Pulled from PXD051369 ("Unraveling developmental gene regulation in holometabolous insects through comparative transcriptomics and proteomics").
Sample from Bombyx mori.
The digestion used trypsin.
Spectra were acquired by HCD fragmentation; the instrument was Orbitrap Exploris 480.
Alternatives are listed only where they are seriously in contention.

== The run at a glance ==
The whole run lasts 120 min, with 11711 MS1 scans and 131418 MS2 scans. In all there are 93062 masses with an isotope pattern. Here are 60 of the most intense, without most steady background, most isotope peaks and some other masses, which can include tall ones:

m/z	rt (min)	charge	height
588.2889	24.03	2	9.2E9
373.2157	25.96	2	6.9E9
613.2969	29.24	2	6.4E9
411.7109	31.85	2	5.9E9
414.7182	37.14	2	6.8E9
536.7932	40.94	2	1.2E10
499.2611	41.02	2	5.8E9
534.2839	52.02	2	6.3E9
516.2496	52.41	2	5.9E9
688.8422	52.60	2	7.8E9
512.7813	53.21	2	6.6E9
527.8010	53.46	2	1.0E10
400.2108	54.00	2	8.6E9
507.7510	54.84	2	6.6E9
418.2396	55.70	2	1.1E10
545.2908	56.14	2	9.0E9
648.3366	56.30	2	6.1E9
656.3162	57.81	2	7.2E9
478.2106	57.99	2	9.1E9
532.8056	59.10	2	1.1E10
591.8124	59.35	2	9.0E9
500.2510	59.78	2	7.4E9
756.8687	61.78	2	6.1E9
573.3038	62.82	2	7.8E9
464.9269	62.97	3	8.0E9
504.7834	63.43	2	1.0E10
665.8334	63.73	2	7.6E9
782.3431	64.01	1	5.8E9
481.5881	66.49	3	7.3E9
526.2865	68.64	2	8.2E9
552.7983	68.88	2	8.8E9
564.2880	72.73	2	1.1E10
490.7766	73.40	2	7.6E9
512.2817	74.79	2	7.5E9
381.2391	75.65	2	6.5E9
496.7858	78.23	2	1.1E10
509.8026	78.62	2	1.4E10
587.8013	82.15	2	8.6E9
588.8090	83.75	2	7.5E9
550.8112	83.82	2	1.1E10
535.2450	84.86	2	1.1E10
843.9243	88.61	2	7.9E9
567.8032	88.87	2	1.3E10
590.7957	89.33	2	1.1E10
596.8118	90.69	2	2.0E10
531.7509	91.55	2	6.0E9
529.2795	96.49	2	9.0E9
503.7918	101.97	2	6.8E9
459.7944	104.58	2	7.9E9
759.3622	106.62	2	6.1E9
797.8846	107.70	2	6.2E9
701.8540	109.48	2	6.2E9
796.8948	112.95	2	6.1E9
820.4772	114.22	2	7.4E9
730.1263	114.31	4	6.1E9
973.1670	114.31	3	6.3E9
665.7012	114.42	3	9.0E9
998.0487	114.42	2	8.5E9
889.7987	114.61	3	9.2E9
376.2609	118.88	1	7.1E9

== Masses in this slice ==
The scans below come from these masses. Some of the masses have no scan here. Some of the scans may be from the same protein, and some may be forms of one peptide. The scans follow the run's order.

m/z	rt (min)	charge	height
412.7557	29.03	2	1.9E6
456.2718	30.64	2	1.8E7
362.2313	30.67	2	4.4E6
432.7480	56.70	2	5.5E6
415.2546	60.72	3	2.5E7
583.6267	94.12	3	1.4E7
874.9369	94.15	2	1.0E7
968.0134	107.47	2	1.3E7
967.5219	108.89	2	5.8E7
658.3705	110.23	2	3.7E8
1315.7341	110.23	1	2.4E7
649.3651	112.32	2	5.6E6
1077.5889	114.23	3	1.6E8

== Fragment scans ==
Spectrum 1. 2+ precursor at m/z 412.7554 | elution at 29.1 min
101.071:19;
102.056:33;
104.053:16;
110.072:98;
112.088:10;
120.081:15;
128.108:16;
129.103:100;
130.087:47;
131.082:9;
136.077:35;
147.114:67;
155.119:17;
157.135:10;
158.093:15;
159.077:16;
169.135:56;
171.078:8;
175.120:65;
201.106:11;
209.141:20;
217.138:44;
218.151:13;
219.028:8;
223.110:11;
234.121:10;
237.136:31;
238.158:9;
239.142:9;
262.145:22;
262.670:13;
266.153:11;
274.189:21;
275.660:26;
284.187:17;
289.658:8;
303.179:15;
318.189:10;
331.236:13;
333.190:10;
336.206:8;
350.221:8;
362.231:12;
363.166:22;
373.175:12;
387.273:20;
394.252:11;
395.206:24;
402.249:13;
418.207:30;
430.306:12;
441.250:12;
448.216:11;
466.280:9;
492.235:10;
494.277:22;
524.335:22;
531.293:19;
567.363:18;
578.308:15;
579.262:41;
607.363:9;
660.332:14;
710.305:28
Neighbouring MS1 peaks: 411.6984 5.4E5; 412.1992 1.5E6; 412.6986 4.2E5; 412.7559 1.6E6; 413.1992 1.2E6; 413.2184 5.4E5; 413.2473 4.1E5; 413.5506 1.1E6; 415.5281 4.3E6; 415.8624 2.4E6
Identified fragments: 147.114 is y1, 218.151 is y2, 331.236 is y3, 430.306 is y4, 567.363 is y5, 284.187 is y5^2, 362.231 is y7^2, 159.077 is b2, 395.206 is b4, 494.277 is b5, 607.363 is b6, 129.103 is y1-H2O, 130.087 is y1-NH3, 131.082 is a2, 466.280 is a5, 336.206 is int VHV, 350.221 is int HVI, 110.072 is imm(H)
Possible sequences:
1. TGVHVIAK (prob. 0.99)
Protein: Apolipophorins (A0A8R2AKU9)

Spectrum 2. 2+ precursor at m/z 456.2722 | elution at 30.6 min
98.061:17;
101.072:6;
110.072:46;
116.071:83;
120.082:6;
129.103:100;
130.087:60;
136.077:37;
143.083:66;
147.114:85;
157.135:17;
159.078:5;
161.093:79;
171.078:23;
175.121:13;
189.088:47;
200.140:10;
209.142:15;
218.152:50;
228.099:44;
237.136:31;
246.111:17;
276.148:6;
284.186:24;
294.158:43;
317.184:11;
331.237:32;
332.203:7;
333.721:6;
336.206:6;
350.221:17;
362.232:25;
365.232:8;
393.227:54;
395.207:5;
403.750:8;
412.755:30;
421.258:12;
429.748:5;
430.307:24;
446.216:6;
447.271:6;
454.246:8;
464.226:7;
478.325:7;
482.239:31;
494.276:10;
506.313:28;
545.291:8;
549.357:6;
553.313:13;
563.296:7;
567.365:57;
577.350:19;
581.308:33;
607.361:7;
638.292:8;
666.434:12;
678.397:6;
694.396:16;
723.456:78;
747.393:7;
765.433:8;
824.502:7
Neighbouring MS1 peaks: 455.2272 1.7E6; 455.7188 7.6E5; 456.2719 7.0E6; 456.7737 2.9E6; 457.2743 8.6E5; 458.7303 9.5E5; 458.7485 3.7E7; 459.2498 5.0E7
Compared with scan 1, the neutral mass is about 87.03 Da heavier. Recurring here: scan 1's y1, y2, y3, y4, y5, y5^2 and y7^2. Shifted by that mass: that scan's b2 to 246.111 (b3 here), b4 to 482.239 (b5 here), b5 to 581.308 (b6 here), b6 to 694.396 (b7 here).
Identified fragments: 147.114 is y1, 218.152 is y2, 331.237 is y3, 430.307 is y4, 567.365 is y5, 284.186 is y5^2, 666.434 is y6, 333.721 is y6^2, 723.456 is y7, 362.232 is y7^2, 824.502 is y8, 412.755 is y8^2, 189.088 is b2, 246.111 is b3, 482.239 is b5, 581.308 is b6, 694.396 is b7, 765.433 is b8, 129.103 is y1-H2O, 130.087 is y1-NH3, 200.140 is y2-H2O, 403.750 is y8-H2O^2, 171.078 is b2-H2O, 228.099 is b3-H2O, 464.226 is b5-H2O, 563.296 is b6-H2O, 161.093 is a2, 454.246 is a5, 553.313 is a6, 447.271 is parent-H2O^2, 159.078 is int TG, 209.142 is int VH-CO, 237.136 is int VH, 294.158 is int GVH, 336.206 is int VHV, 350.221 is int HVI, 393.227 is int GVHV, 395.207 is int TGVH, 421.258 is int HVIA, 110.072 is imm(H)
Possible sequences:
1. STGVHVIAK (prob. 0.99)
Protein: Apolipophorins (A0A8R2AKU9)

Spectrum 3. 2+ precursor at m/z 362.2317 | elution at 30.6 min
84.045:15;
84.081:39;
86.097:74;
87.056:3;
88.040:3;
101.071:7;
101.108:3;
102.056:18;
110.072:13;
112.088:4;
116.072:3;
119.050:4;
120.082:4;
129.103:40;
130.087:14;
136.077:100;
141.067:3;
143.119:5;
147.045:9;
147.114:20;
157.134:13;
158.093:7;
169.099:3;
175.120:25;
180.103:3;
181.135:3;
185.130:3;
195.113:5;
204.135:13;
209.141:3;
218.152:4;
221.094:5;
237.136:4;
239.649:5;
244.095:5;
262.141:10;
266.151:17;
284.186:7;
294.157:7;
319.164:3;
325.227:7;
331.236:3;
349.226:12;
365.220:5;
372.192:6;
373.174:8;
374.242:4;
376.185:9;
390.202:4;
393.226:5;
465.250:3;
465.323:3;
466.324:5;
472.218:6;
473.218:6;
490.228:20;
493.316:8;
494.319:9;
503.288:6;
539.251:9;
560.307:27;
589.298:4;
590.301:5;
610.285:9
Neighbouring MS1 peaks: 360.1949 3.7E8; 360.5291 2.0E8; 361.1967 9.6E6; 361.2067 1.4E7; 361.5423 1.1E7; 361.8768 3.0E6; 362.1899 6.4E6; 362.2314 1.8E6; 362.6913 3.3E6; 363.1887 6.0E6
Compared with scan 1, this peptide measures about 101.05 Da lighter. Shared peaks include scan 1's y1, y2, y3 and y5^2. Moved by the same mass: scan 1's b4 to 294.157 (b3 here), b5 to 393.226 (b4 here).
Identified fragments: 147.114 is y1, 218.152 is y2, 331.236 is y3, 284.186 is y5^2, 294.157 is b3, 393.226 is b4, 130.087 is y1-NH3, 129.103 is a2, 84.081 is imm(K-NH3), 86.097 is imm(L/I), 101.108 is imm(K), 110.072 is imm(H)
Possible sequences:
1. GVHVIAK (prob. 0.60)
Protein: Apolipophorins (A0A8R2AKU9), if the peptide is right

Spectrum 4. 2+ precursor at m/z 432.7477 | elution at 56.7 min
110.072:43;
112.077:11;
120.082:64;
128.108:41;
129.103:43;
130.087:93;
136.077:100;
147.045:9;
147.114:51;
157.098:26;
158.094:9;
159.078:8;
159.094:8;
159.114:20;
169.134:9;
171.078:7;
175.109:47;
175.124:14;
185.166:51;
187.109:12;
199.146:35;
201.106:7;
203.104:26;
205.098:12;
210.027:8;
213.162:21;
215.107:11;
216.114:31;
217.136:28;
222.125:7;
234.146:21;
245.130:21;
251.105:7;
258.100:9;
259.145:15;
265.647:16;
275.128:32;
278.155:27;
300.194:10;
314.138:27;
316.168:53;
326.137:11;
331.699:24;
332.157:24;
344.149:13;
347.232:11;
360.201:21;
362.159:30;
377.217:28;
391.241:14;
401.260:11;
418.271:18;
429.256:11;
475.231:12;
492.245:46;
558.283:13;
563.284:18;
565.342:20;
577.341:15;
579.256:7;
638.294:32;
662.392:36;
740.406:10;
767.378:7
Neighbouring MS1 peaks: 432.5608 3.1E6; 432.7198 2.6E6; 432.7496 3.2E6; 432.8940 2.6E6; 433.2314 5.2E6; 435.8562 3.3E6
Identified fragments: 147.114 is y1, 234.146 is y2, 347.232 is y3, 418.271 is y4, 565.342 is y5, 662.392 is y6, 331.699 is y6^2, 203.104 is b2, 129.103 is y1-H2O, 130.087 is y1-NH3, 175.109 is a2, 316.168 is int PFA, 429.256 is int PFAI, 120.082 is imm(F)
Possible sequences:
1. TTPFAISK (prob. 0.99)
Protein: Apolipophorins (A0A8R2AKU9)

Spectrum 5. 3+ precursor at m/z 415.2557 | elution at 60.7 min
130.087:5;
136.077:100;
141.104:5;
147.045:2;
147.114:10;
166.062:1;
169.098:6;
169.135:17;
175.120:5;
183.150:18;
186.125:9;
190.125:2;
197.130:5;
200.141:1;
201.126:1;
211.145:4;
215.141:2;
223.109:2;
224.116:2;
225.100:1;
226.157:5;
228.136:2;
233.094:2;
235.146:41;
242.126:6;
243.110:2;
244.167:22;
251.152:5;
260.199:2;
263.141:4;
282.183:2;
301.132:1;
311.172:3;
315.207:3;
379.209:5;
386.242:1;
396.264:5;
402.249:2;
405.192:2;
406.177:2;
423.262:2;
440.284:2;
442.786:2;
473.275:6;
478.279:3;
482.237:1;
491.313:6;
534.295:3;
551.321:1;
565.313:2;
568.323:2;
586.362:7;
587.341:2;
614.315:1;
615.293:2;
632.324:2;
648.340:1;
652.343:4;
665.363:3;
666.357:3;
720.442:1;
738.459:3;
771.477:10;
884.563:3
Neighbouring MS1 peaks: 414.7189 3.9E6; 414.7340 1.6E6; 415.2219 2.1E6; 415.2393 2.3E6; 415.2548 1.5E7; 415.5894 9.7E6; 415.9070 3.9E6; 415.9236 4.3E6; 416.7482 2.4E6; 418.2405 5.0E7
Identified fragments: 147.114 is y1, 244.167 is y2, 315.207 is y3, 586.362 is y6, 884.563 is y8, 442.786 is y8^2, 491.313 is y9^2, 263.141 is b2, 473.275 is b4, 771.477 is b6, 386.242 is b6^2, 130.087 is y1-NH3, 226.157 is y2-H2O, 228.136 is y5-H2O^2, 235.146 is a2, 141.104 is int AP-CO, 169.098 is int AP, 169.135 is int VP-CO, 183.150 is int PI-CO, 197.130 is int VP, 211.145 is int PI, 396.264 is int PIK(+57.02), 136.077 is imm(Y)
Possible sequences:
1. YVPIK(+57.02)IGTAPK (prob. 0.75)
Protein: Apolipophorins (A0A8R2AKU9), if the peptide is right

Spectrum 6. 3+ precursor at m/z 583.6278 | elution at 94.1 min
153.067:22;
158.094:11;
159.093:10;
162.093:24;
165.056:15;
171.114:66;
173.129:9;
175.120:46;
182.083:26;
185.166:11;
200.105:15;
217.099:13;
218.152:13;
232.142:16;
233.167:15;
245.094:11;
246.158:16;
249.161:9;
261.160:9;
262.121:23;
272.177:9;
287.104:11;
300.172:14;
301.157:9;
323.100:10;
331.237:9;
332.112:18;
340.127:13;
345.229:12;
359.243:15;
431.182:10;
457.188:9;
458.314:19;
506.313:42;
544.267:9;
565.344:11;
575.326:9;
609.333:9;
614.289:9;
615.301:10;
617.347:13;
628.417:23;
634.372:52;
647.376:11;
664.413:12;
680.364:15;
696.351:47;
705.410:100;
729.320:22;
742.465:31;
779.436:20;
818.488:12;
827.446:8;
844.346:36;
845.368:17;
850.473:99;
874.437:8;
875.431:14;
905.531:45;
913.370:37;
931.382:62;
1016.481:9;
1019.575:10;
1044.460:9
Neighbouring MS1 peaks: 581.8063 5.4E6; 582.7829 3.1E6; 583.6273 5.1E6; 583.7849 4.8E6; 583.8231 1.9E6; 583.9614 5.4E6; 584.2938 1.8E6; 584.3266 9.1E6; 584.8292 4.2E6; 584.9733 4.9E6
Identified fragments: 175.120 is y1, 246.158 is y2, 359.243 is y3, 506.313 is y4, 634.372 is y5, 705.410 is y6, 818.488 is y7, 905.531 is y8, 614.289 is b6, 729.320 is b7, 844.346 is b8, 931.382 is b9, 1044.460 is b10, 158.094 is y1-NH3, 617.347 is y5-NH3, 913.370 is b9-H2O, 457.188 is b9-H2O^2, 431.182 is int DDSI
Possible sequences:
1. DTRGPSDDSIAQFLAR (prob. 0.99)
Protein: Apolipophorins (A0A8R2AKU9)
Apparently also in the isolation window: FNYNGLLIGR (2+), giving 232.142 is y2, 262.121 is b2, 345.229 is y3, 458.314 is y4, 628.417 is y6, 742.465 is y7, 1019.575 is y9

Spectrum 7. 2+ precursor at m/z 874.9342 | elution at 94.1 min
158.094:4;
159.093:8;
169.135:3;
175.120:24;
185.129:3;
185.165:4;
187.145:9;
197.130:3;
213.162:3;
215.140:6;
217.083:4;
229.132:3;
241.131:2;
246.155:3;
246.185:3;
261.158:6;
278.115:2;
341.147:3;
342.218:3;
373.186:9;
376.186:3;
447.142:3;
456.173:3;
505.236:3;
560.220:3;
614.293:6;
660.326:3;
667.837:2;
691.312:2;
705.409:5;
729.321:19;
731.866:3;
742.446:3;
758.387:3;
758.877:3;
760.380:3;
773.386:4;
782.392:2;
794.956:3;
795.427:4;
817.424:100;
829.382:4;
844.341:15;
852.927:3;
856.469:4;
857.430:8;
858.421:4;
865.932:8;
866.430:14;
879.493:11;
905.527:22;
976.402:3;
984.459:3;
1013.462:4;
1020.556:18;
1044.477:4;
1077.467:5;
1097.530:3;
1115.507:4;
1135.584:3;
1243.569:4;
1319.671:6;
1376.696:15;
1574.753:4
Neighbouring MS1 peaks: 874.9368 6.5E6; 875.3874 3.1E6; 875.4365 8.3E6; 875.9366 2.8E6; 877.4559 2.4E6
Same neutral mass as scan 6, in a different charge state and at about the same time. The peaks in common include scan 6's b6, b7, b8, b10, y1, y2, y6 and y8.
Identified fragments: 175.120 is y1, 246.155 is y2, 705.409 is y6, 905.527 is y8, 1020.556 is y9, 1135.584 is y10, 1319.671 is y12, 1376.696 is y13, 817.424 is y15^2, 217.083 is b2, 373.186 is b3, 614.293 is b6, 729.321 is b7, 844.341 is b8, 1044.477 is b10, 1115.507 is b11, 1243.569 is b12, 1574.753 is b15, 158.094 is y1-NH3, 229.132 is y2-NH3, 342.218 is y3-NH3, 758.387 is y14-NH3^2, 865.932 is parent-H2O^2, 866.430 is parent-NH3^2, 185.129 is int IA
Possible sequences:
1. DTRGPSDDSIAQFLAR (prob. 0.99)
Protein: Apolipophorins (A0A8R2AKU9)

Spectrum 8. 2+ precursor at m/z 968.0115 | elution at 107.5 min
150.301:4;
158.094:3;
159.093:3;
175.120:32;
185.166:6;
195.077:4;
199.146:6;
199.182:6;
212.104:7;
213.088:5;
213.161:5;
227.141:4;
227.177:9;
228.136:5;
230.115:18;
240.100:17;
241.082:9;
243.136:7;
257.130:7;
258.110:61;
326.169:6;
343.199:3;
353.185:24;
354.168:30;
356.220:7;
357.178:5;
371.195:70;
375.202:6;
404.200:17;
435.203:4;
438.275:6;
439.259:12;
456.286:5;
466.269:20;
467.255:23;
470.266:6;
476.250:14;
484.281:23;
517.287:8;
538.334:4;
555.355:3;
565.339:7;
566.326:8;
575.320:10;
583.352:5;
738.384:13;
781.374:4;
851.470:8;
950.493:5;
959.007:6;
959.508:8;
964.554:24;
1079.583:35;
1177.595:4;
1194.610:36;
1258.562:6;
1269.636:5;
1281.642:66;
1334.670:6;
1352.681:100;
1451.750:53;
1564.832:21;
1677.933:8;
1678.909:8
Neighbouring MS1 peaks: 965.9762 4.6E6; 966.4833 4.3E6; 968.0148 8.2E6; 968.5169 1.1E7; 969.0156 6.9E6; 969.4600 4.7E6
Identified fragments: 175.120 is y1, 375.202 is y3, 476.250 is y4, 575.320 is y5, 738.384 is y6, 851.470 is y7, 964.554 is y8, 1079.583 is y9, 1194.610 is y10, 1281.642 is y11, 1352.681 is y12, 1451.750 is y13, 1564.832 is y14, 1677.933 is y15, 258.110 is b2, 371.195 is b3, 484.281 is b4, 583.352 is b5, 158.094 is y1-NH3, 1334.670 is y12-H2O, 240.100 is b2-H2O, 241.082 is b2-NH3, 353.185 is b3-H2O, 354.168 is b3-NH3, 466.269 is b4-H2O, 467.255 is b4-NH3, 565.339 is b5-H2O, 566.326 is b5-NH3, 230.115 is a2, 343.199 is a3, 456.286 is a4, 555.355 is a5, 959.007 is parent-H2O^2, 959.508 is parent-NH3^2, 185.166 is int LV-CO, 199.182 is int LL-CO, 213.161 is int LV, 227.177 is int LL, 243.136 is int EL, 356.220 is int ELL
Possible sequences:
1. QELLVASN(+0.98)DLLYVTAER (prob. 0.99)
Protein: Apolipophorins (A0A8R2AKU9)

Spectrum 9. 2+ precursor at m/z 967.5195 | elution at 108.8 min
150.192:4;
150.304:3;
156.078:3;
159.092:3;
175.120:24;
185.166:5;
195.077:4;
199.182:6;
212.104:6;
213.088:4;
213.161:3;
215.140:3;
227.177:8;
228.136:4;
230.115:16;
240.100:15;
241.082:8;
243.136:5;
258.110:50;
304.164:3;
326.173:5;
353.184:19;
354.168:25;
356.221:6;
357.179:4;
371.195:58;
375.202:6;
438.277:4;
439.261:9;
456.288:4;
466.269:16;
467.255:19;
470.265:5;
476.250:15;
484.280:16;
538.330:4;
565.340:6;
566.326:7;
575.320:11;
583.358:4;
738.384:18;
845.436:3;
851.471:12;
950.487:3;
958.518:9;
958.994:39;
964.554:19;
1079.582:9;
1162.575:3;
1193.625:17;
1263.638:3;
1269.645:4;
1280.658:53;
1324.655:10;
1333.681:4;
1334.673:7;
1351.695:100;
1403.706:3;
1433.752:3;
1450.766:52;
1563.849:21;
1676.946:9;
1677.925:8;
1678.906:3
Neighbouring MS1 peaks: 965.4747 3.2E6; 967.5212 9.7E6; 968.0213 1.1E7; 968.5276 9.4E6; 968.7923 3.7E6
Against scan 8, this peptide measures about 0.98 Da lighter. Recurring here: that scan's y1, y3, y4, y5, y6, y7, y8 and y9. Moved by the same mass: that scan's y10 to 1193.625, y11 to 1280.658, y12 to 1351.695, y13 to 1450.766, y14 to 1563.849.
Identified fragments: 175.120 is y1, 304.164 is y2, 375.202 is y3, 476.250 is y4, 575.320 is y5, 738.384 is y6, 851.471 is y7, 964.554 is y8, 1079.582 is y9, 1193.625 is y10, 1280.658 is y11, 1351.695 is y12, 1450.766 is y13, 1563.849 is y14, 1676.946 is y15, 258.110 is b2, 371.195 is b3, 484.280 is b4, 1263.638 is y11-NH3, 1333.681 is y12-H2O, 1334.673 is y12-NH3, 240.100 is b2-H2O, 241.082 is b2-NH3, 353.184 is b3-H2O, 354.168 is b3-NH3, 466.269 is b4-H2O, 467.255 is b4-NH3, 565.340 is b5-H2O, 566.326 is b5-NH3, 230.115 is a2, 456.288 is a4, 958.518 is parent-H2O^2, 185.166 is int LV-CO, 199.182 is int LL-CO, 213.161 is int LV, 215.140 is int EL-CO, 227.177 is int LL, 243.136 is int EL, 356.221 is int ELL
Possible sequences:
1. QELLVASNDLLYVTAER (prob. 0.99)
Protein: Apolipophorins (A0A8R2AKU9)

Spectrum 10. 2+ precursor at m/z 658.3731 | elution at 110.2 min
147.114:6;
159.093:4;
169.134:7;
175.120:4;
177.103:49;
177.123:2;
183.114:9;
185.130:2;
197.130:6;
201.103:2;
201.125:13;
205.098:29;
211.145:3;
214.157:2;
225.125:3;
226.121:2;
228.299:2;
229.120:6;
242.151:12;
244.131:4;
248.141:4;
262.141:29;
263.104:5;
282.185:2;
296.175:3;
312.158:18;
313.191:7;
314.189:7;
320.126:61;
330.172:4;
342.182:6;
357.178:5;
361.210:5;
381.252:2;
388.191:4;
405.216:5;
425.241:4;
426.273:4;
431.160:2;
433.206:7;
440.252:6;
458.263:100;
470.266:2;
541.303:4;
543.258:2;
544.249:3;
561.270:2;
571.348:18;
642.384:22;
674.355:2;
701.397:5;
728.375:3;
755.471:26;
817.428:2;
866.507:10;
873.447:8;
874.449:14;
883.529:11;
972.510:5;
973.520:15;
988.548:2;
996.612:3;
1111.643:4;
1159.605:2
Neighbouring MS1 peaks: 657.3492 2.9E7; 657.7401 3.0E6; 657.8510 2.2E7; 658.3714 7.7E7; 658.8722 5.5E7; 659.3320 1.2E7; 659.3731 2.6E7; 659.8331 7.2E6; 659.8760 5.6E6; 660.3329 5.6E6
Identified fragments: 147.114 is y1, 262.141 is y2, 361.210 is y3, 458.263 is y4, 571.348 is y5, 642.384 is y6, 755.471 is y7, 883.529 is y8, 996.612 is y9, 1111.643 is y10, 205.098 is b2, 320.126 is b3, 433.206 is b4, 561.270 is b5, 674.355 is b6, 244.131 is y2-H2O, 440.252 is y4-H2O, 866.507 is y8-NH3, 543.258 is b5-H2O, 544.249 is b5-NH3, 177.103 is a2, 405.216 is a4, 169.134 is int PV-CO, 185.130 is int LA, 197.130 is int PV, 201.125 is int DL-CO, 211.145 is int LP, 214.157 is int LQ-CO, 229.120 is int DL, 242.151 is int LQ, 263.104 is int FD, 282.185 is int ALP, 312.158 is int PVD, 313.191 is int QLA, 357.178 is int DLQ, 381.252 is int ALPV, 425.241 is int LPVD, 426.273 is int LQLA, 470.266 is int DLQL
Possible sequences:
1. GFDLQLALPVDK (prob. 0.99)
Protein: Apolipophorins (A0A8R2AKU9)

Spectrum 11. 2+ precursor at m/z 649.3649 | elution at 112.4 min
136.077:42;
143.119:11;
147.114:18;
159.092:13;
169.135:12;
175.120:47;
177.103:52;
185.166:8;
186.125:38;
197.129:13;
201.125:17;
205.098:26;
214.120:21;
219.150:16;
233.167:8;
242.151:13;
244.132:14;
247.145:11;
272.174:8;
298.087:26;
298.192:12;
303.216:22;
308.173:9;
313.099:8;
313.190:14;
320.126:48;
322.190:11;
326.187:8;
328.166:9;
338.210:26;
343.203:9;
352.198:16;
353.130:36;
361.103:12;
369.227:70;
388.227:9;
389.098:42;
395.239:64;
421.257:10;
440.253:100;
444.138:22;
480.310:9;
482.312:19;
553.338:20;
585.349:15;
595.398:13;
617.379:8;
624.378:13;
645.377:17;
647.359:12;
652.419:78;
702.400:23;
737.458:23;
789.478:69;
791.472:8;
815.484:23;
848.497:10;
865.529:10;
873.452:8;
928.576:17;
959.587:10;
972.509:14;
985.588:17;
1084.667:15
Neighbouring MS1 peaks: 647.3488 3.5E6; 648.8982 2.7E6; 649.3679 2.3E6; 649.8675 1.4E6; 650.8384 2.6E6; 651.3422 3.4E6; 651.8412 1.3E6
Against scan 10, this peptide measures about 18.02 Da lighter. Recurring here: that scan's b2, b3 and y1. Shifted by that mass: scan 10's y2 to 244.132, y3 to 343.203, y4 to 440.253, y5 to 553.338, y6 to 624.378.
Identified fragments: 147.114 is y1, 244.132 is y2, 343.203 is y3, 440.253 is y4, 553.338 is y5, 624.378 is y6, 737.458 is y7, 369.227 is y7^2, 865.529 is y8, 205.098 is b2, 320.126 is b3, 848.497 is y8-NH3, 177.103 is a2, 313.190 is int QLA
Possible sequences:
1. GFDLQLALPVD(-18.01)K (prob. 0.90)
Protein: Apolipophorins (A0A8R2AKU9)

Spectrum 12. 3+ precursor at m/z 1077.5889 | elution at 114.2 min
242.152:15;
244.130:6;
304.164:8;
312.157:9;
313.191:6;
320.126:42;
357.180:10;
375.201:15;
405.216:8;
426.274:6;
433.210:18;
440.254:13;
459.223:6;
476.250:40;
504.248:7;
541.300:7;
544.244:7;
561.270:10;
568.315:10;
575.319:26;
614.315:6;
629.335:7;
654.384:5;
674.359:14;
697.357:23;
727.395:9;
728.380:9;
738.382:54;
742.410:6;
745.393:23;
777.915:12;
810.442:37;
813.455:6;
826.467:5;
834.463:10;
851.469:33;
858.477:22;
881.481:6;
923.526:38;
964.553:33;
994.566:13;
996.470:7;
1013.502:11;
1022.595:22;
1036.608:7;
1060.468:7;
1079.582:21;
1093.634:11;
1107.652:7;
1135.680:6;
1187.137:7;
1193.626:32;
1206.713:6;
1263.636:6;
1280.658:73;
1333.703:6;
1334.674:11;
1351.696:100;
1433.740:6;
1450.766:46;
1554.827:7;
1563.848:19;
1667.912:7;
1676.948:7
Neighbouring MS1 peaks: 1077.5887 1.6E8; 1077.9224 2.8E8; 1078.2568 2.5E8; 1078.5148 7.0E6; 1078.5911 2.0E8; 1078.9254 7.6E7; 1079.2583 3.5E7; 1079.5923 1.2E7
Compared with scan 9, this peptide measures about 1296.72 Da heavier. Shared peaks include scan 9's y8, y9, y10, y11, y12, y13, y14 and y15. Shifted by that mass: that scan's b2 to 1554.827 (b14 here), b3 to 1667.912 (b15 here).
Identified fragments: 304.164 is y2, 375.201 is y3, 476.250 is y4, 575.319 is y5, 738.382 is y6, 851.469 is y7, 964.553 is y8, 1079.582 is y9, 1193.626 is y10, 1280.658 is y11, 1351.696 is y12, 1450.766 is y13, 1563.848 is y14, 1676.948 is y15, 1187.137 is y21^2, 320.126 is b3, 433.210 is b4, 561.270 is b5, 674.359 is b6, 745.393 is b7, 858.477 is b8, 1554.827 is b14, 777.915 is b14^2, 1667.912 is b15, 834.463 is b15^2, 459.223 is y4-NH3, 1263.636 is y11-NH3, 1334.674 is y12-NH3, 1433.740 is y13-NH3, 544.244 is b5-NH3, 405.216 is a4, 242.152 is int LQ, 244.130 is int DK, 312.157 is int PVD, 313.191 is int QLA, 357.180 is int DLQ, 426.274 is int LQLA, 440.254 is int PVDK, 504.248 is int FDLQ, 568.315 is int PVDKQ, 697.357 is int PVDKQE
Possible sequences:
1. GFDLQLALPVDKQELLVASNDLLYVTAER (prob. 0.99)
Protein: Apolipophorins (A0A8R2AKU9)

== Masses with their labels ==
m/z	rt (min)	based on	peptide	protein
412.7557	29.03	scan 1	TGVHVIAK	Apolipophorins (A0A8R2AKU9)
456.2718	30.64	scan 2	STGVHVIAK	Apolipophorins (A0A8R2AKU9)
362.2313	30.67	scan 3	GVHVIAK (uncertain)	Apolipophorins (A0A8R2AKU9), if the peptide is right
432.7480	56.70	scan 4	TTPFAISK	Apolipophorins (A0A8R2AKU9)
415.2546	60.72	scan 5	YVPIK(+57.02)IGTAPK (uncertain)	Apolipophorins (A0A8R2AKU9), if the peptide is right
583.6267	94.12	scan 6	DTRGPSDDSIAQFLAR	Apolipophorins (A0A8R2AKU9)
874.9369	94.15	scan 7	DTRGPSDDSIAQFLAR	Apolipophorins (A0A8R2AKU9)
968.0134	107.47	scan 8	QELLVASN(+0.98)DLLYVTAER	Apolipophorins (A0A8R2AKU9)
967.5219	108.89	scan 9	QELLVASNDLLYVTAER	Apolipophorins (A0A8R2AKU9)
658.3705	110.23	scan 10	GFDLQLALPVDK	Apolipophorins (A0A8R2AKU9)
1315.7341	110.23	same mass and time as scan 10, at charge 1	GFDLQLALPVDK	Apolipophorins (A0A8R2AKU9)
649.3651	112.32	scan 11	GFDLQLALPVD(-18.01)K	Apolipophorins (A0A8R2AKU9)
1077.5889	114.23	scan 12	GFDLQLALPVDKQELLVASNDLLYVTAER	Apolipophorins (A0A8R2AKU9)

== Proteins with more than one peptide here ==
- Scans 1, 2, 4, 6, 7, 8, 9, 10, 11 and 12: 7 peptides of Apolipophorins (A0A8R2AKU9). These scans cover residues 874-882, 889-917 and 955-978 of its 3314 residues. Scans 3 and 5 may belong here too.